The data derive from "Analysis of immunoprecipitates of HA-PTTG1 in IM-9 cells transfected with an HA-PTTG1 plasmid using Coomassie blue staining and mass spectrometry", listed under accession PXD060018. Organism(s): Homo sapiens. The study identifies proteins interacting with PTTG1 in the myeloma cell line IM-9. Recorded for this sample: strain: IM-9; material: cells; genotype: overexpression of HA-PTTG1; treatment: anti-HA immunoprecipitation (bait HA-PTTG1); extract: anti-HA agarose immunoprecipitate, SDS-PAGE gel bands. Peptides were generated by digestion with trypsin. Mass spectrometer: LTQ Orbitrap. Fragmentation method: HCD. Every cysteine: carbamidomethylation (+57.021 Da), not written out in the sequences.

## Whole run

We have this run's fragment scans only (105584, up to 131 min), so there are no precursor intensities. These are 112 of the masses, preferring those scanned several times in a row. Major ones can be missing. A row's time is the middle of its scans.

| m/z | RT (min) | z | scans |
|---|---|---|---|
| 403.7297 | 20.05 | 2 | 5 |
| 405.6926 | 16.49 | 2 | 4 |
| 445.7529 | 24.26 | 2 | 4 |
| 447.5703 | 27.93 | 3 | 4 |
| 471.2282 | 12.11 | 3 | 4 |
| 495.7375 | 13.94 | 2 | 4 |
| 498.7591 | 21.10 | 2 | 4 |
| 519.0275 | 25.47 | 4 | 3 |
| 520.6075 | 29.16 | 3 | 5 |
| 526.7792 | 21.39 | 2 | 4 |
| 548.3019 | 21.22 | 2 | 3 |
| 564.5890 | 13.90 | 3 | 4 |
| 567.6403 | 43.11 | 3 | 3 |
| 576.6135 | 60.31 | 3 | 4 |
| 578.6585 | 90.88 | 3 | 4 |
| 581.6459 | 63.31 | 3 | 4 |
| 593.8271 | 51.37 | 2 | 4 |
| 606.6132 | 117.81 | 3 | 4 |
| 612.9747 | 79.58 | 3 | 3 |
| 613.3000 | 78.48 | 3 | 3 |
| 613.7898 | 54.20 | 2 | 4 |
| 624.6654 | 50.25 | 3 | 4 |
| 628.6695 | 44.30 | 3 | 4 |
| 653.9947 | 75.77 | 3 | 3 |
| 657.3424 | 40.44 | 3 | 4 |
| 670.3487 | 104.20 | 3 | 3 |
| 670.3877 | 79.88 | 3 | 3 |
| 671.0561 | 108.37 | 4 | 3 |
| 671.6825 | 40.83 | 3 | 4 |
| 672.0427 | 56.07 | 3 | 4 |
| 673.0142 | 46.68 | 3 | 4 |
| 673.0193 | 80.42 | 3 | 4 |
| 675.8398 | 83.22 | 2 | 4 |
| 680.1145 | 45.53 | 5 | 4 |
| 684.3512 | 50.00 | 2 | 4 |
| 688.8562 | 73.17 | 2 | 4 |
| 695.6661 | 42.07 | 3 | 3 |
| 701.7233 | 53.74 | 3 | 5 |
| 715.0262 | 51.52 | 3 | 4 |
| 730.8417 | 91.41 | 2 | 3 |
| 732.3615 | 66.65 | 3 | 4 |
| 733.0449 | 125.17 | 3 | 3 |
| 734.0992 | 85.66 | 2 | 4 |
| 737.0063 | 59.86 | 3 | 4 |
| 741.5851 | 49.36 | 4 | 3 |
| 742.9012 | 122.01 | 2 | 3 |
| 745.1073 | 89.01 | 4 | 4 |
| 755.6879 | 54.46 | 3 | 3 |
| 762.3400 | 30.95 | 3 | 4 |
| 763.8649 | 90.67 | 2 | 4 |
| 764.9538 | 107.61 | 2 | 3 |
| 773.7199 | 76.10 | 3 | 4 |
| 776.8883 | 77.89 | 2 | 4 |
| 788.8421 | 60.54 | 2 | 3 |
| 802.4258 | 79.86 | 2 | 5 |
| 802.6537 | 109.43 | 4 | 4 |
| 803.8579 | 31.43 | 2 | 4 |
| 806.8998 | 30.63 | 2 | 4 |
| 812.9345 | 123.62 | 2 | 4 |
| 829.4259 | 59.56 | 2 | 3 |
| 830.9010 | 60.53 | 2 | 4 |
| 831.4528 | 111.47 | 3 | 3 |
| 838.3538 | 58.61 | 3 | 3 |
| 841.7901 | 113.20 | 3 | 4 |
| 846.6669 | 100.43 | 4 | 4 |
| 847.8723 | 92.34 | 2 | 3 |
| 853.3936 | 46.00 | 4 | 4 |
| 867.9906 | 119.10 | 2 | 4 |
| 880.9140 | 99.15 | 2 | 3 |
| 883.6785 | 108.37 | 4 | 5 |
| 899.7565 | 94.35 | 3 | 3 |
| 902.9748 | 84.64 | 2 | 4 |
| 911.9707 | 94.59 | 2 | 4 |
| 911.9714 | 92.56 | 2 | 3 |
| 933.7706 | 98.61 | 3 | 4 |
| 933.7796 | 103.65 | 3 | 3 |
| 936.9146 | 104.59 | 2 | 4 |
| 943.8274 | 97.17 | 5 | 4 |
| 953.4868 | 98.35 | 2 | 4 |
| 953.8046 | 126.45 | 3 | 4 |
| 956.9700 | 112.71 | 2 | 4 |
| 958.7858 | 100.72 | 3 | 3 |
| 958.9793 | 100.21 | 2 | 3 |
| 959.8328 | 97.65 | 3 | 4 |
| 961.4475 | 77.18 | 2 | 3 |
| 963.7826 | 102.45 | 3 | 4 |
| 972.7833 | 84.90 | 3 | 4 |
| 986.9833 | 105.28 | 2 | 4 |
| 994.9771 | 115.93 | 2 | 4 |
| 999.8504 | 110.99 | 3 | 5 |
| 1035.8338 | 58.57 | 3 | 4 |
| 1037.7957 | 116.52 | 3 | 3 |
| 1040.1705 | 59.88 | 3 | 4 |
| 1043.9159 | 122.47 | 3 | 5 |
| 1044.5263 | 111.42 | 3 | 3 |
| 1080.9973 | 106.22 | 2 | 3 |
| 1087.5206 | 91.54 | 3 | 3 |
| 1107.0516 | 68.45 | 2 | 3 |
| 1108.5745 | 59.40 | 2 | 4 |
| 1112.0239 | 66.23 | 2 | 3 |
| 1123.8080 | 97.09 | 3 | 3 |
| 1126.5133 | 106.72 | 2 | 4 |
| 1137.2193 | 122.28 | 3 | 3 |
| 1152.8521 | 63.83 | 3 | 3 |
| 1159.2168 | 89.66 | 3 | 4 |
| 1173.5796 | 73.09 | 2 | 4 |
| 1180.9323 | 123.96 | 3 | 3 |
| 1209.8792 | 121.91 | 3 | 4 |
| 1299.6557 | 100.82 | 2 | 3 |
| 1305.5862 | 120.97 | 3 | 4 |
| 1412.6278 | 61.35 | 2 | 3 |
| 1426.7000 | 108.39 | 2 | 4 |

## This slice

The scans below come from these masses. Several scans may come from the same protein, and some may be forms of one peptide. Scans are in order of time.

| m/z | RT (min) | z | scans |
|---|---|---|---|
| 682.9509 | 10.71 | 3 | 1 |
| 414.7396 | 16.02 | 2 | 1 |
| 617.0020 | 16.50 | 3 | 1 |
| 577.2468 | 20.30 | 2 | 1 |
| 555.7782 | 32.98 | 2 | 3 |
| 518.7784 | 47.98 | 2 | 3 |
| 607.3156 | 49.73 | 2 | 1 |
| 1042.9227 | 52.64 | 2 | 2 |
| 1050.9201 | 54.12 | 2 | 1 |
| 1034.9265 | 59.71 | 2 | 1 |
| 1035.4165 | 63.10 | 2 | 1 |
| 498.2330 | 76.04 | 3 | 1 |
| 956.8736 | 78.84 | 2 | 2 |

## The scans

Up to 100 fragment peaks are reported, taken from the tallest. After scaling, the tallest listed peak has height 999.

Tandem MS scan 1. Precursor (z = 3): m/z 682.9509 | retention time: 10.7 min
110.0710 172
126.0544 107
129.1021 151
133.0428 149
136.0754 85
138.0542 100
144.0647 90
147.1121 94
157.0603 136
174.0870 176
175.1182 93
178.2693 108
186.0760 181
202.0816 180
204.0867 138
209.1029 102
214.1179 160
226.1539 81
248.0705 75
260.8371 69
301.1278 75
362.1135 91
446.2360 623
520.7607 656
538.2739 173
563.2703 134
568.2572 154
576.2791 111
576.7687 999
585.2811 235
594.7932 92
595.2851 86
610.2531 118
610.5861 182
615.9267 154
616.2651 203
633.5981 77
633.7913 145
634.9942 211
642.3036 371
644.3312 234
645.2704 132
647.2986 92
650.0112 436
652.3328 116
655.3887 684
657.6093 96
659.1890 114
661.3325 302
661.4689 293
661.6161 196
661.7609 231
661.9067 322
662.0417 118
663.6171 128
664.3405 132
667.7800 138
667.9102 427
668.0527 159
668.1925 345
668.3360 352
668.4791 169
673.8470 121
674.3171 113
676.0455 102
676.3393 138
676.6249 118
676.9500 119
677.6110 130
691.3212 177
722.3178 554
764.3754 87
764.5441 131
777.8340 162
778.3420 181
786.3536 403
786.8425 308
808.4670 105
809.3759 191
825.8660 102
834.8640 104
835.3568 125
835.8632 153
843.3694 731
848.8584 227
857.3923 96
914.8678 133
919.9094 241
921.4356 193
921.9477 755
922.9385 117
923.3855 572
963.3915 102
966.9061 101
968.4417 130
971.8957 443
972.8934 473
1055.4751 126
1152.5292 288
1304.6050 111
Best candidate: NSCNQCNEPRPEDSRPS 99%
Protein: TATA-binding protein-associated factor 2N (TAF15, Q92804)
Marked peaks: [(446.24, "y4"), (520.76, "y9++"), (585.28, "y10++"), (642.30, "y11++"), (722.32, "y12++"), (786.35, "y13++"), (843.37, "y14++"), (923.39, "y15++"), (615.93, "y15+++"), (966.91, "y16++"), (202.08, "b2"), (362.11, "b3"), (1152.53, "y10-NH3"), (576.28, "y10-H2O++"), (576.77, "y10-NH3++"), (633.79, "y11-NH3++"), (777.83, "y13-NH3++"), (834.86, "y14-NH3++"), (914.87, "y15-NH3++"), (174.09, "a2"), (676.95, "precursor-H2O+++"), (595.29, "int. PRPED"), (133.04, "immonium C(cam)"), (616.27, "y15+++ 13C"), (778.34, "y13-NH3++ 13C")]

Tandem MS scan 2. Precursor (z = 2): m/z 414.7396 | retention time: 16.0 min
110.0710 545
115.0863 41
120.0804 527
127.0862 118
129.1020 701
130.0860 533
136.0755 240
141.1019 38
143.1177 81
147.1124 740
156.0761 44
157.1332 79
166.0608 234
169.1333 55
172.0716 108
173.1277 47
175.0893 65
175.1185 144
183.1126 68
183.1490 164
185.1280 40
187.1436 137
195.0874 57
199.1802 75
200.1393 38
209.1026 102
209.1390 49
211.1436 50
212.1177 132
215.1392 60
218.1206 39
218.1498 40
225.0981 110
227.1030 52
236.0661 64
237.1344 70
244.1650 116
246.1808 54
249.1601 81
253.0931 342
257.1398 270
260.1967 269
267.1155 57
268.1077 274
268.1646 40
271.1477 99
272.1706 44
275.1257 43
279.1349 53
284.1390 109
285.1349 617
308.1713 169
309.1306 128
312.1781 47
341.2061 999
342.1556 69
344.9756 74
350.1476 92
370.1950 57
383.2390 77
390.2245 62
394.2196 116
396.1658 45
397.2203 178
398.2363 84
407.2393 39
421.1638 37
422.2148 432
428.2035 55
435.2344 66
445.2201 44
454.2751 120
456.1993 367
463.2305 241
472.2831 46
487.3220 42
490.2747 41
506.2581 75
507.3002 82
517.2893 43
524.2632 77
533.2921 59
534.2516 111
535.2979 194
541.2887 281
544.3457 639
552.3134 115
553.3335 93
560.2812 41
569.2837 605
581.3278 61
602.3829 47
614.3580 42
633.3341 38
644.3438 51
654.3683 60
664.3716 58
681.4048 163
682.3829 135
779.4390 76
Best candidate: FHGNIIK 98%
Protein: TATA-binding protein-associated factor 2N (TAF15, Q92804)
Marked peaks: [(147.11, "y1"), (260.20, "y2"), (487.32, "y4"), (244.17, "y4++"), (544.35, "y5"), (681.40, "y6"), (341.21, "y6++"), (285.13, "b2"), (342.16, "b3"), (456.20, "b4"), (569.28, "b5"), (129.10, "y1-H2O"), (130.09, "y1-NH3"), (664.37, "y6-NH3"), (257.14, "a2"), (428.20, "a4"), (541.29, "a5"), (172.07, "int. GN"), (195.09, "int. HG"), (309.13, "int. HGN"), (422.21, "int. HGNI"), (110.07, "immonium H"), (120.08, "immonium F")]

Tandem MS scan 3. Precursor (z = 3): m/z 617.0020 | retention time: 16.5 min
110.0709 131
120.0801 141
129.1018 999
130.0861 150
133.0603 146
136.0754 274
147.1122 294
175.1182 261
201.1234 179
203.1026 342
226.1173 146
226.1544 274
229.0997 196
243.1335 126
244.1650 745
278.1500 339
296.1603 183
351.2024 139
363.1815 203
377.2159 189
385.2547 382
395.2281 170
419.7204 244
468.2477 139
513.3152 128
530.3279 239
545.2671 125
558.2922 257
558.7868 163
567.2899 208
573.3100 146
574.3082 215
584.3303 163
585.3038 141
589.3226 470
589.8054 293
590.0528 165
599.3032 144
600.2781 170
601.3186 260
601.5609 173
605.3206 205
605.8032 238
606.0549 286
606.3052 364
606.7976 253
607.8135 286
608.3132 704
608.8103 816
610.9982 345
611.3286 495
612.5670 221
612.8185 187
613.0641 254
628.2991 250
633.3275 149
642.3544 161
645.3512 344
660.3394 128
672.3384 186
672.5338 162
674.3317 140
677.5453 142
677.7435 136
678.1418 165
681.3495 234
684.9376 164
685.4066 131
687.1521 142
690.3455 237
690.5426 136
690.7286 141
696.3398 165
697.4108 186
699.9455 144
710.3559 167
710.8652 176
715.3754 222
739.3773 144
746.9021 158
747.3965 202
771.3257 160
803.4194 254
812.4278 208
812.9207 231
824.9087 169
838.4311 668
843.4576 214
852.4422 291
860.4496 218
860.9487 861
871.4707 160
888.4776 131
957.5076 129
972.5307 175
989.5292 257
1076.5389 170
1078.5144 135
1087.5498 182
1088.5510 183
Best candidate: KPMINLYTDKDTGKPK 99%
Protein: TATA-binding protein-associated factor 2N (TAF15, Q92804)
Marked peaks: [(147.11, "y1"), (244.17, "y2"), (530.33, "y5"), (645.35, "y6"), (888.48, "y8"), (989.53, "y9"), (746.90, "y13++"), (812.43, "y14++"), (860.95, "y15++"), (226.15, "b2"), (584.33, "b5"), (697.41, "b6"), (1076.54, "b9"), (660.34, "b11++"), (710.87, "b12++"), (739.38, "b13++"), (803.42, "b14++"), (129.10, "y1-H2O"), (130.09, "y1-NH3"), (681.35, "y12-H2O++"), (852.44, "y15-NH3++"), (567.29, "b5-NH3"), (843.46, "b7-NH3"), (611.00, "precursor-H2O+++"), (611.33, "precursor-NH3+++"), (136.08, "immonium Y")]

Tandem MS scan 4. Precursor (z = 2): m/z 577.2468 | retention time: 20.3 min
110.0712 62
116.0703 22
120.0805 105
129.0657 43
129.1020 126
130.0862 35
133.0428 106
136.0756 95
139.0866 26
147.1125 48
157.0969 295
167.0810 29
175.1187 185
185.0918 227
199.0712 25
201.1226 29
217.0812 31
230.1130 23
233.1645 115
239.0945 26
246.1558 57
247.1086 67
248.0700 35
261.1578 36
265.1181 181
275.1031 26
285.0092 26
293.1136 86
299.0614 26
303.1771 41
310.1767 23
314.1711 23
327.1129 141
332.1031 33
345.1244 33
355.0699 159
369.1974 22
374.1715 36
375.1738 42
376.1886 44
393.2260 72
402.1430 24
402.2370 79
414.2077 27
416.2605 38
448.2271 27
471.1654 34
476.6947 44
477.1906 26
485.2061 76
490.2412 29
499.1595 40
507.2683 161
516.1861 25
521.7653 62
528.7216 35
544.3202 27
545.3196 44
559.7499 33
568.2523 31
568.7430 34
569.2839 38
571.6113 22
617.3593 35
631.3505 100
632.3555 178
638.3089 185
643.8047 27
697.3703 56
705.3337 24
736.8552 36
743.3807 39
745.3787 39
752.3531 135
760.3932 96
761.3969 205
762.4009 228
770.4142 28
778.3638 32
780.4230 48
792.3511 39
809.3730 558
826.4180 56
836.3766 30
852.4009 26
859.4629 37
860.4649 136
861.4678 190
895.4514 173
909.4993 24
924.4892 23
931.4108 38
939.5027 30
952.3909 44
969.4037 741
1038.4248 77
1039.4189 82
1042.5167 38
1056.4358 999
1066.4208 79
Best candidate: PSCGNMNFAR 99%
Protein: TATA-binding protein-associated factor 2N (TAF15, Q92804)
Marked peaks: [(175.12, "y1"), (246.16, "y2"), (393.23, "y3"), (507.27, "y4"), (638.31, "y5"), (752.35, "y6"), (809.37, "y7"), (969.40, "y8"), (485.21, "y8++"), (1056.44, "y9"), (528.72, "y9++"), (185.09, "b2"), (345.12, "b3"), (402.14, "b4"), (516.19, "b5"), (490.24, "y4-NH3"), (792.35, "y7-NH3"), (476.69, "y8-NH3++"), (1038.42, "y9-H2O"), (1039.42, "y9-NH3"), (167.08, "b2-H2O"), (327.11, "b3-H2O"), (499.16, "b5-NH3"), (157.10, "a2"), (248.07, "int. SC"), (332.10, "int. CGN"), (120.08, "immonium F"), (133.04, "immonium C(cam)")]

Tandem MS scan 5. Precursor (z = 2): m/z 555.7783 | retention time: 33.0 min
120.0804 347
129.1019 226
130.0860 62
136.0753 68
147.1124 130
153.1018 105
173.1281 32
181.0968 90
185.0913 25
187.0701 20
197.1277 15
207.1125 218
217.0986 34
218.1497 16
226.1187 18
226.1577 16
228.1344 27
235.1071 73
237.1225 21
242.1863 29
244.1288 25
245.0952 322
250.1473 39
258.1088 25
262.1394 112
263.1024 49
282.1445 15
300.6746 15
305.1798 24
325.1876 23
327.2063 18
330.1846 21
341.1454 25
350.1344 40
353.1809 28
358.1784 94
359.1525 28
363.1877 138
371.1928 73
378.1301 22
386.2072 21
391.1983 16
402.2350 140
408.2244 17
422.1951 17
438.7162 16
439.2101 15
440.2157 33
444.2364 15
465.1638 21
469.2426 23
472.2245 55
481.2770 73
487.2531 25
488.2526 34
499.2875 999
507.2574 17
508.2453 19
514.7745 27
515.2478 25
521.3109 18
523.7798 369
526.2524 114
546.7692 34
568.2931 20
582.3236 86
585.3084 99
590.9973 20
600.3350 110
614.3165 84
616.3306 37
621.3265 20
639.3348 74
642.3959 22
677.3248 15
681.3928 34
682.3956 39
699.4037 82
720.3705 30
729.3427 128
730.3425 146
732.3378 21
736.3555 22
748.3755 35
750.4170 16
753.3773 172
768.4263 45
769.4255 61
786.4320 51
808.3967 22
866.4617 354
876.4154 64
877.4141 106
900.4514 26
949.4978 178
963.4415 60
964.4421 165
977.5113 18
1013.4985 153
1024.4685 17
Best candidate: PM(ox)INLYTDK 99%
Protein: TATA-binding protein-associated factor 2N (TAF15, Q92804)
Marked peaks: [(147.11, "y1"), (262.14, "y2"), (363.19, "y3"), (526.25, "y4"), (639.33, "y5"), (753.38, "y6"), (866.46, "y7"), (1013.50, "y8"), (507.26, "y8++"), (245.10, "b2"), (358.18, "b3"), (472.22, "b4"), (585.31, "b5"), (748.38, "b6"), (964.44, "b8"), (129.10, "y1-H2O"), (130.09, "y1-NH3"), (244.13, "y2-H2O"), (508.25, "y4-H2O"), (621.33, "y5-H2O"), (736.36, "y6-NH3"), (949.50, "y8-CH4SO"), (181.10, "b2-CH4SO"), (408.22, "b4-CH4SO"), (521.31, "b5-CH4SO"), (900.45, "b8-CH4SO"), (217.10, "a2"), (330.18, "a3"), (720.37, "a6"), (523.78, "precursor-CH4SO++"), (546.77, "precursor-H2O++"), (391.20, "int. NLY"), (488.25, "int. M(ox)INL"), (136.08, "immonium Y")]

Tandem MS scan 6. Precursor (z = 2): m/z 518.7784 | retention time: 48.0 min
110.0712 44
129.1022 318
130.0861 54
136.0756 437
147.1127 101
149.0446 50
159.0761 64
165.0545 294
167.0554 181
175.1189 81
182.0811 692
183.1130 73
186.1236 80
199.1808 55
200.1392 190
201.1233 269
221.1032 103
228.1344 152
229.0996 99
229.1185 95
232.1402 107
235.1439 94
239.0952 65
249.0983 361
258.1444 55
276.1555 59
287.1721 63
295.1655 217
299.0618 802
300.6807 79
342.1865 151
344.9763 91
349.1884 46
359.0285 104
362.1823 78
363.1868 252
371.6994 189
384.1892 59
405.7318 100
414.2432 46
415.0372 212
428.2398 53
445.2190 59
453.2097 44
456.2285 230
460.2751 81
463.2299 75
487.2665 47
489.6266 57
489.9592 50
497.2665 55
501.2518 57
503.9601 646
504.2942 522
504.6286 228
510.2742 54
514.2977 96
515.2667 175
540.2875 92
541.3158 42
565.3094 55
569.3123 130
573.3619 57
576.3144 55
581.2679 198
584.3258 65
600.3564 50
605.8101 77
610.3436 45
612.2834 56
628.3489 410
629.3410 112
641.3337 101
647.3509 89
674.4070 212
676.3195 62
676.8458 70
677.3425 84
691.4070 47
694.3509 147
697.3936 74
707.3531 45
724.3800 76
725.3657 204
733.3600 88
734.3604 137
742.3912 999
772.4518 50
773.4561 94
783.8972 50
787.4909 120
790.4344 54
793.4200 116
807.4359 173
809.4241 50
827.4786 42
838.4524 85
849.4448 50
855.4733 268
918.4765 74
Best candidate: TGKPMINLY 99%
Protein: TATA-binding protein-associated factor 2N (TAF15, Q92804)
Marked peaks: [(182.08, "y1"), (295.17, "y2"), (159.08, "b2"), (287.17, "b3"), (515.27, "b5"), (628.35, "b6"), (742.39, "b7"), (371.70, "b7++"), (855.47, "b8"), (428.24, "b8++"), (733.36, "y6-NH3"), (918.48, "y8-NH3"), (610.34, "b6-H2O"), (724.38, "b7-H2O"), (725.37, "b7-NH3"), (363.19, "b7-NH3++"), (838.45, "b8-NH3"), (487.27, "a5"), (600.36, "a6"), (827.48, "a8"), (342.19, "int. PMI"), (456.23, "int. PMIN"), (569.31, "int. PMINL"), (136.08, "immonium Y")]

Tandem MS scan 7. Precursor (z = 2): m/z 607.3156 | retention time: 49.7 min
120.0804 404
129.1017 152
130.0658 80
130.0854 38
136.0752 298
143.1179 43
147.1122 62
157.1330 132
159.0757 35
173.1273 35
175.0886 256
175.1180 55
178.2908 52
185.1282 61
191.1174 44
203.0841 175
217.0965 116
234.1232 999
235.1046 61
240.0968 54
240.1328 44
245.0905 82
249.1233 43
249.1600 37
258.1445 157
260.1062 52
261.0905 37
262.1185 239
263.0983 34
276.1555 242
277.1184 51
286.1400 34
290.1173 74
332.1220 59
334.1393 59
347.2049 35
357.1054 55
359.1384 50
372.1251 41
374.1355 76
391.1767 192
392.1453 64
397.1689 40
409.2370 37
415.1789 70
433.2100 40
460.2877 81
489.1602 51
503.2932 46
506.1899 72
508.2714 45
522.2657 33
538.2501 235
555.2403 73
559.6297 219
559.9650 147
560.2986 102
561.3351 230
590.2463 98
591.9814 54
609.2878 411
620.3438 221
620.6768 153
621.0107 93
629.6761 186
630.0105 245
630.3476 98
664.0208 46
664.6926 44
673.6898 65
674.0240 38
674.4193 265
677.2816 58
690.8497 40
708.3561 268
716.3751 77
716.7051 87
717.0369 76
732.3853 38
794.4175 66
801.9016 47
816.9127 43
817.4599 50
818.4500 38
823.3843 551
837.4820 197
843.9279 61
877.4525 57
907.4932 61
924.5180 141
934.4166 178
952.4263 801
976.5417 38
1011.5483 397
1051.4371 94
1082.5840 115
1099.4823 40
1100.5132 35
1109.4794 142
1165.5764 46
Best candidate: MASSYLTLTAR 99%
Marked peaks: [(175.12, "y1"), (347.20, "y3"), (460.29, "y4"), (561.34, "y5"), (674.42, "y6"), (837.48, "y7"), (924.52, "y8"), (1011.55, "y9"), (1082.58, "y10"), (203.08, "b2"), (290.12, "b3"), (907.49, "y8-NH3"), (359.14, "b4-H2O"), (175.09, "a2"), (262.12, "a3"), (136.08, "immonium Y")]

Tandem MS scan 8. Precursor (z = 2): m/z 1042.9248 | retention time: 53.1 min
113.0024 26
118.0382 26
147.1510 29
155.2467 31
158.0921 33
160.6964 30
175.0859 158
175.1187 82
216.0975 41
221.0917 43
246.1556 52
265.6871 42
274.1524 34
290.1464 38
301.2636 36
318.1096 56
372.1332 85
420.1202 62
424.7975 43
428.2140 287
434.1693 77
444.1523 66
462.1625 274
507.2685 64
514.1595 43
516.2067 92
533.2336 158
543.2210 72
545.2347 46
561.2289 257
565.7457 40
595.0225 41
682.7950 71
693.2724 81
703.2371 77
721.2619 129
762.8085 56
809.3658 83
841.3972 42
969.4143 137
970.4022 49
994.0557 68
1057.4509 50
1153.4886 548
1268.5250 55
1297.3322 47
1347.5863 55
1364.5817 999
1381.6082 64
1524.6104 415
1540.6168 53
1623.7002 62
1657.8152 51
Against scan 4, the neutral mass is about 931.36 Da heavier. The peaks in common include that scan's y1, y2, y4 and y7.
Best candidate: SGDW(ox)VCPNPSCGNMNFAR 70%
Protein: TATA-binding protein-associated factor 2N (TAF15, Q92804), if the peptide is right
Marked peaks: [(175.12, "y1"), (246.16, "y2"), (507.27, "y4"), (809.37, "y7"), (1153.49, "y10"), (1364.58, "y12"), (682.80, "y12++"), (1524.61, "y13"), (762.81, "y13++"), (1623.70, "y14"), (462.16, "b4"), (561.23, "b5"), (721.26, "b6"), (158.09, "y1-NH3"), (444.15, "b4-H2O"), (543.22, "b5-H2O"), (434.17, "a4"), (533.23, "a5"), (318.11, "int. DW(ox)"), (372.13, "int. CPN")]

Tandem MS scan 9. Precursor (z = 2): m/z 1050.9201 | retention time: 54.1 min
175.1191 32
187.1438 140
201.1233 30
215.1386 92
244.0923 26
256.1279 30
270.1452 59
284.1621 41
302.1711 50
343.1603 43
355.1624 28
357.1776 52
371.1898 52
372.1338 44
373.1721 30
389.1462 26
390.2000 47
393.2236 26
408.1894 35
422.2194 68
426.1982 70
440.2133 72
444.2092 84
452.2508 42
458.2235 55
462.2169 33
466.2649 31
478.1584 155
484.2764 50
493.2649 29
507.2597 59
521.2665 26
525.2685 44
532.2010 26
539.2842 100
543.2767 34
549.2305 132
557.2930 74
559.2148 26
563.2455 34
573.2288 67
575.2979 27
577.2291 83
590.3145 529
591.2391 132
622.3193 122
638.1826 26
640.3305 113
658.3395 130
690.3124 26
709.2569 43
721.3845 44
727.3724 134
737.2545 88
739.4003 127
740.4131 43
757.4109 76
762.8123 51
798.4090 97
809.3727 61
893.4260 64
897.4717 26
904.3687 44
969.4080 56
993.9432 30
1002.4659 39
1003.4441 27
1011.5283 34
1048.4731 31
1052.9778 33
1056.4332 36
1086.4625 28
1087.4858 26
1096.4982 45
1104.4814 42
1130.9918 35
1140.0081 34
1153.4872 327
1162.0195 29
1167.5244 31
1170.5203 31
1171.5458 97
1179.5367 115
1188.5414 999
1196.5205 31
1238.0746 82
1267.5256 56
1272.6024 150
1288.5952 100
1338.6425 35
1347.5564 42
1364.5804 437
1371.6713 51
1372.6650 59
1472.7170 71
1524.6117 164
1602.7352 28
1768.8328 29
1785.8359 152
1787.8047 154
Compared with scan 4, the neutral mass is about 947.35 Da heavier. Recurring here: scan 4's y1, y3, y7, y8 and y9.
Best candidate: SGDW(diox)VCPNPSCGNMNFAR 85%
Protein: TATA-binding protein-associated factor 2N (TAF15, Q92804)
Marked peaks: [(175.12, "y1"), (393.22, "y3"), (809.37, "y7"), (969.41, "y8"), (1056.43, "y9"), (1153.49, "y10"), (1267.53, "y11"), (1364.58, "y12"), (1524.61, "y13"), (762.81, "y13++"), (478.16, "b4"), (577.23, "b5"), (737.25, "b6"), (1347.56, "y12-NH3"), (559.21, "b5-H2O"), (549.23, "a5"), (709.26, "a6"), (372.13, "int. CPN")]

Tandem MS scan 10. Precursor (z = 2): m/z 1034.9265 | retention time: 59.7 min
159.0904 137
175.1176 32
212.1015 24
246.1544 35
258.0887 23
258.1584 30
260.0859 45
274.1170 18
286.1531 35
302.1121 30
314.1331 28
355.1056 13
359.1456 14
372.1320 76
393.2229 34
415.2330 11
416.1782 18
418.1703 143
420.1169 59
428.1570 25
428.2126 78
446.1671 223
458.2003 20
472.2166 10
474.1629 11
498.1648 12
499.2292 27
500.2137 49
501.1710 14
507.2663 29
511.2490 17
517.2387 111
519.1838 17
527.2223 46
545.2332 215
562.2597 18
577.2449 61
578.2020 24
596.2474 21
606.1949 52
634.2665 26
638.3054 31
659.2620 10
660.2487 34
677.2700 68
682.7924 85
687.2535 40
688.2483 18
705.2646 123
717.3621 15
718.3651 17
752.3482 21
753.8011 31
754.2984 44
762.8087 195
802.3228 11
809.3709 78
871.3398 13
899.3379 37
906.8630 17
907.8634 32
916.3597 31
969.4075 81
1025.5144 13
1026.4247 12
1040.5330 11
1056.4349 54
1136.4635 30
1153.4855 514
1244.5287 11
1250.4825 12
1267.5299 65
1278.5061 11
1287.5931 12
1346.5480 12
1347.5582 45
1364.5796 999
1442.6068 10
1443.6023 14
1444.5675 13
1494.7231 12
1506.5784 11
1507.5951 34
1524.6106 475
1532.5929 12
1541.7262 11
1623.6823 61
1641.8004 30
Relative to scan 9, the neutral mass is about 31.99 Da lighter. The peaks in common include that scan's y7, y8, y9, y10, y11, y12, y13 and y13++. Moved by the same mass: that scan's b4 to 446.17, b5 to 545.23, b6 to 705.26.
Best candidate: SGDWVCPNPSCGNMNFAR 99%
Protein: TATA-binding protein-associated factor 2N (TAF15, Q92804)
Marked peaks: [(175.12, "y1"), (246.15, "y2"), (393.22, "y3"), (507.27, "y4"), (638.31, "y5"), (752.35, "y6"), (809.37, "y7"), (969.41, "y8"), (1056.43, "y9"), (1153.49, "y10"), (577.24, "y10++"), (1267.53, "y11"), (634.27, "y11++"), (1364.58, "y12"), (682.79, "y12++"), (1524.61, "y13"), (762.81, "y13++"), (1623.68, "y14"), (260.09, "b3"), (446.17, "b4"), (545.23, "b5"), (705.26, "b6"), (802.32, "b7"), (916.36, "b8"), (1136.46, "y10-NH3"), (1347.56, "y12-NH3"), (1507.60, "y13-NH3"), (753.80, "y13-H2O++"), (754.30, "y13-NH3++"), (428.16, "b4-H2O"), (527.22, "b5-H2O"), (687.25, "b6-H2O"), (899.34, "b8-NH3"), (418.17, "a4"), (517.24, "a5"), (677.27, "a6"), (212.10, "int. PN"), (258.09, "int. CP"), (258.16, "int. WV-CO"), (274.12, "int. DW-CO"), (286.15, "int. WV"), (302.11, "int. DW"), (372.13, "int. CPN"), (458.20, "int. GDWV"), (159.09, "immonium W")]

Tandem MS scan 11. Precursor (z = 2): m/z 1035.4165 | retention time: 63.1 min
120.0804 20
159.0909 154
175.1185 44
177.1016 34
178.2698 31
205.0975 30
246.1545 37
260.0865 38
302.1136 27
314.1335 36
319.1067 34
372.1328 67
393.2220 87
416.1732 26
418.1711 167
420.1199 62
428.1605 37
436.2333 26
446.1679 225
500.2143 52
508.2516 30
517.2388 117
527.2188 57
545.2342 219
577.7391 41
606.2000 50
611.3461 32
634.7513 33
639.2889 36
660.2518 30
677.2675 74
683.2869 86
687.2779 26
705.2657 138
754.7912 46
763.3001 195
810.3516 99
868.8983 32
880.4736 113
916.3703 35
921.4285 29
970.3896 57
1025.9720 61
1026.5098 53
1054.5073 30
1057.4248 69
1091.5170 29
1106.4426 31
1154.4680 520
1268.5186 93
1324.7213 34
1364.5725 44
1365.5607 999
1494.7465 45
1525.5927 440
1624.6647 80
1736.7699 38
Relative to scan 10, this peptide measures about 0.98 Da heavier. The peaks in common include that scan's b3, b4, b5, b6, b8, y1, y2 and y3. Shifted by that mass: that scan's y4 to 508.25, y5 to 639.29, y7 to 810.35, y8 to 970.39, y9 to 1057.42.
Best candidate: SGDWVCPNPSCGNMN(deam)FAR 98%
Protein: TATA-binding protein-associated factor 2N (TAF15, Q92804)
Marked peaks: [(175.12, "y1"), (246.15, "y2"), (393.22, "y3"), (508.25, "y4"), (639.29, "y5"), (810.35, "y7"), (970.39, "y8"), (1057.42, "y9"), (1154.47, "y10"), (577.74, "y10++"), (1268.52, "y11"), (634.75, "y11++"), (1365.56, "y12"), (683.29, "y12++"), (1525.59, "y13"), (763.30, "y13++"), (1624.66, "y14"), (260.09, "b3"), (446.17, "b4"), (545.23, "b5"), (705.27, "b6"), (916.37, "b8"), (754.79, "y13-NH3++"), (428.16, "b4-H2O"), (527.22, "b5-H2O"), (418.17, "a4"), (517.24, "a5"), (677.27, "a6"), (302.11, "int. DW"), (372.13, "int. CPN"), (120.08, "immonium F"), (159.09, "immonium W")]

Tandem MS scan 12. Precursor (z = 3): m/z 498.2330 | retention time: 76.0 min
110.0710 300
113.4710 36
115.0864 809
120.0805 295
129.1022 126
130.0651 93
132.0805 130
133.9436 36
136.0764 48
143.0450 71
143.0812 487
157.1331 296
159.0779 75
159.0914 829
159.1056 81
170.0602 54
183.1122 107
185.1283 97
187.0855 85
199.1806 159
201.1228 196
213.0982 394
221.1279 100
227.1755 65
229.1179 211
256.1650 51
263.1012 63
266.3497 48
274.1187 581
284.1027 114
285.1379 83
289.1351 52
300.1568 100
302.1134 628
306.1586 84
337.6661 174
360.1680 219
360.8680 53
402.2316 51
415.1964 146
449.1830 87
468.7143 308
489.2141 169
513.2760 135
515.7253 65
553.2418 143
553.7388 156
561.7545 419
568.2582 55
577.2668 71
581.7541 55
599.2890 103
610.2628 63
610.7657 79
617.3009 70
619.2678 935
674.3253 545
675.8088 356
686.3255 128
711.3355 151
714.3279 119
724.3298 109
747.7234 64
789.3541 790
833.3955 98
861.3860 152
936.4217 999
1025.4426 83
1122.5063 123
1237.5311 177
Best candidate: AAIDWFDGKEFHG 99%
Protein: TATA-binding protein-associated factor 2N (TAF15, Q92804)
Marked peaks: [(213.10, "y2"), (360.17, "y3"), (489.21, "y4"), (617.30, "y5"), (674.33, "y6"), (337.67, "y6++"), (789.35, "y7"), (936.42, "y8"), (468.71, "y8++"), (1122.51, "y9"), (561.75, "y9++"), (1237.53, "y10"), (619.27, "y10++"), (675.81, "y11++"), (711.34, "y12++"), (143.08, "b2"), (256.17, "b3"), (599.29, "y5-H2O"), (553.24, "y9-NH3++"), (610.26, "y10-H2O++"), (686.33, "b6-H2O"), (115.09, "a2"), (157.13, "int. AI-CO"), (185.13, "int. AI"), (201.12, "int. ID-CO"), (229.12, "int. ID"), (263.10, "int. FD"), (274.12, "int. DW-CO"), (300.16, "int. AID"), (302.11, "int. DW"), (415.20, "int. IDW"), (449.18, "int. DWF"), (110.07, "immonium H"), (120.08, "immonium F"), (159.09, "immonium W"), (553.74, "y9-NH3++ 13C"), (610.77, "y10-H2O++ 13C")]

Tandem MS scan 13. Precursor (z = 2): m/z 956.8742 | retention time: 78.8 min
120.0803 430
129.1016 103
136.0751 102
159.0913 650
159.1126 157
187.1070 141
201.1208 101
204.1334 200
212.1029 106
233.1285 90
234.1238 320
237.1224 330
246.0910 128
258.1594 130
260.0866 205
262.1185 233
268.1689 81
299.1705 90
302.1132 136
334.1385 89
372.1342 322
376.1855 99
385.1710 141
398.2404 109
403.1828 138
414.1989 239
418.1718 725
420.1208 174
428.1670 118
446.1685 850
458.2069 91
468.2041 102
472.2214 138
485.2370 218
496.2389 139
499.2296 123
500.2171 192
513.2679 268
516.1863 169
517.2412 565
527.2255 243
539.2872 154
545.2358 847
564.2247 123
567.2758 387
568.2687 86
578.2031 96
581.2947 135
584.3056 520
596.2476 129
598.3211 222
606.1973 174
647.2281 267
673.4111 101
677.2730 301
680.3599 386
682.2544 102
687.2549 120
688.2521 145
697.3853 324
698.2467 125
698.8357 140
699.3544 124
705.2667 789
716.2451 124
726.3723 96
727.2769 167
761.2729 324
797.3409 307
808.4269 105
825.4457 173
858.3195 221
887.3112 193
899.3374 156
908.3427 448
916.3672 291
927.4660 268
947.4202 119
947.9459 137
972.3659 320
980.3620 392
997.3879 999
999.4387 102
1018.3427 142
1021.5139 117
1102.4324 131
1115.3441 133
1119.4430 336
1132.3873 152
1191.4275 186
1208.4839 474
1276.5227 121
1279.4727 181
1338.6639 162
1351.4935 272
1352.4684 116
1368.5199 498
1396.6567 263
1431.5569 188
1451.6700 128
Compared with scan 10, the neutral mass is about 156.10 Da lighter. Recurring here: scan 10's b3, b4, b5, b6 and b8. Shifted by that mass: that scan's y3 to 237.12 (y2 here), y6 to 596.25 (y5 here), y10 to 997.39 (y9 here), y12 to 1208.48 (y11 here), y13 to 1368.52 (y12 here).
Best candidate: SGDWVCPNPSCGNMNFA 99%
Protein: TATA-binding protein-associated factor 2N (TAF15, Q92804)
Marked peaks: [(237.12, "y2"), (596.25, "y5"), (997.39, "y9"), (1208.48, "y11"), (1368.52, "y12"), (260.09, "b3"), (446.17, "b4"), (545.24, "b5"), (705.27, "b6"), (916.37, "b8"), (1431.56, "b13"), (334.14, "y3-NH3"), (980.36, "y9-NH3"), (1351.49, "y12-NH3"), (527.23, "b5-H2O"), (687.25, "b6-H2O"), (899.34, "b8-NH3"), (418.17, "a4"), (517.24, "a5"), (677.27, "a6"), (372.13, "int. CPN"), (458.21, "int. GDWV"), (516.19, "int. PSCGN"), (647.23, "int. PSCGNM"), (120.08, "immonium F"), (159.09, "immonium W")]

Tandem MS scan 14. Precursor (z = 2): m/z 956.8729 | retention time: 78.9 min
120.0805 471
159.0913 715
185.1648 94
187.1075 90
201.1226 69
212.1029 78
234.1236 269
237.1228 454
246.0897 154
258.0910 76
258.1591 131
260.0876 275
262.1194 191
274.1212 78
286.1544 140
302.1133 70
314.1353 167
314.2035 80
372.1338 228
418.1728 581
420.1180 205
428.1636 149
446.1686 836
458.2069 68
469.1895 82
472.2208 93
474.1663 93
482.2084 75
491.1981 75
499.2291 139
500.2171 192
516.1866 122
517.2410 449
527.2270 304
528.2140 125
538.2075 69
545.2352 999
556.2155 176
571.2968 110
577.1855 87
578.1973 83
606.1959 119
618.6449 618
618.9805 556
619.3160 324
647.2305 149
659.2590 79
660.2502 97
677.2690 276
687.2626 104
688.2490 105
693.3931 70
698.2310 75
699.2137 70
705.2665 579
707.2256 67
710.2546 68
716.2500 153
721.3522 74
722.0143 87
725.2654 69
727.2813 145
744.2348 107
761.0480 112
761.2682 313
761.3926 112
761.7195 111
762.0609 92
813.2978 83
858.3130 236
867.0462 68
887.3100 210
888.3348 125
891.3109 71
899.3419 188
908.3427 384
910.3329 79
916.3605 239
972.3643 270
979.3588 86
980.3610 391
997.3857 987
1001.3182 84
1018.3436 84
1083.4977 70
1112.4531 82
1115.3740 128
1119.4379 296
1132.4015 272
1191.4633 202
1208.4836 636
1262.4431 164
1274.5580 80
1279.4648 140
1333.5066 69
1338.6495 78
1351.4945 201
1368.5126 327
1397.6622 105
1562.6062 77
Same precursor as scan 13 and at about the same time. The peaks in common include scan 13's b4, b5, b6, b8, y2, y9, y11 and y12.
Best candidate: SGDWVCPNPSCGNMNFA 99%
Protein: TATA-binding protein-associated factor 2N (TAF15, Q92804)
Marked peaks: [(237.12, "y2"), (482.21, "y4"), (813.30, "y7"), (997.39, "y9"), (1208.48, "y11"), (1368.51, "y12"), (260.09, "b3"), (446.17, "b4"), (545.24, "b5"), (705.27, "b6"), (916.36, "b8"), (980.36, "y9-NH3"), (1191.46, "y11-NH3"), (1351.49, "y12-NH3"), (527.23, "b5-H2O"), (899.34, "b8-NH3"), (418.17, "a4"), (517.24, "a5"), (677.27, "a6"), (212.10, "int. PN"), (234.12, "int. NF-CO"), (246.09, "int. NM"), (258.09, "int. CP"), (258.16, "int. WV-CO"), (262.12, "int. NF"), (274.12, "int. DW-CO"), (286.15, "int. WV"), (302.11, "int. DW"), (372.13, "int. CPN"), (458.21, "int. GDWV"), (469.19, "int. CPNP"), (516.19, "int. PSCGN"), (556.22, "int. PNPSC"), (647.23, "int. PSCGNM"), (120.08, "immonium F"), (159.09, "immonium W")]

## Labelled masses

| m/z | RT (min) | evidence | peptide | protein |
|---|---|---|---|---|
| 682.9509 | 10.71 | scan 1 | NSCNQCNEPRPEDSRPS | TAF15 |
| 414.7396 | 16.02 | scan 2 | FHGNIIK | TAF15 |
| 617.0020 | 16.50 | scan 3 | KPMINLYTDKDTGKPK | TAF15 |
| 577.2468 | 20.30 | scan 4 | PSCGNMNFAR | TAF15 |
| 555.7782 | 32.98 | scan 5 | PM(ox)INLYTDK | TAF15 |
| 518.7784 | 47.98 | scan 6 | TGKPMINLY | TAF15 |
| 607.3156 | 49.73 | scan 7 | MASSYLTLTAR | - |
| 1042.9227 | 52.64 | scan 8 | SGDW(ox)VCPNPSCGNMNFAR (uncertain) | TAF15, if the peptide is right |
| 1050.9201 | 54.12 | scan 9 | SGDW(diox)VCPNPSCGNMNFAR | TAF15 |
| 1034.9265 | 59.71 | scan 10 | SGDWVCPNPSCGNMNFAR | TAF15 |
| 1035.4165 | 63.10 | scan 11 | SGDWVCPNPSCGNMN(deam)FAR | TAF15 |
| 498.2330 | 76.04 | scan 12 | AAIDWFDGKEFHG | TAF15 |
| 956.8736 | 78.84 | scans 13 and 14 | SGDWVCPNPSCGNMNFA | TAF15 |

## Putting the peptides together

- Scans 1, 2, 3, 4, 5, 6, 9, 10, 11, 12, 13 and 14: 9 peptides of TATA-binding protein-associated factor 2N (TAF15, Q92804). These scans cover residues 266-283, 298-314, 355-372 and 374-390 of its 592 residues. Scan 8 may belong here too.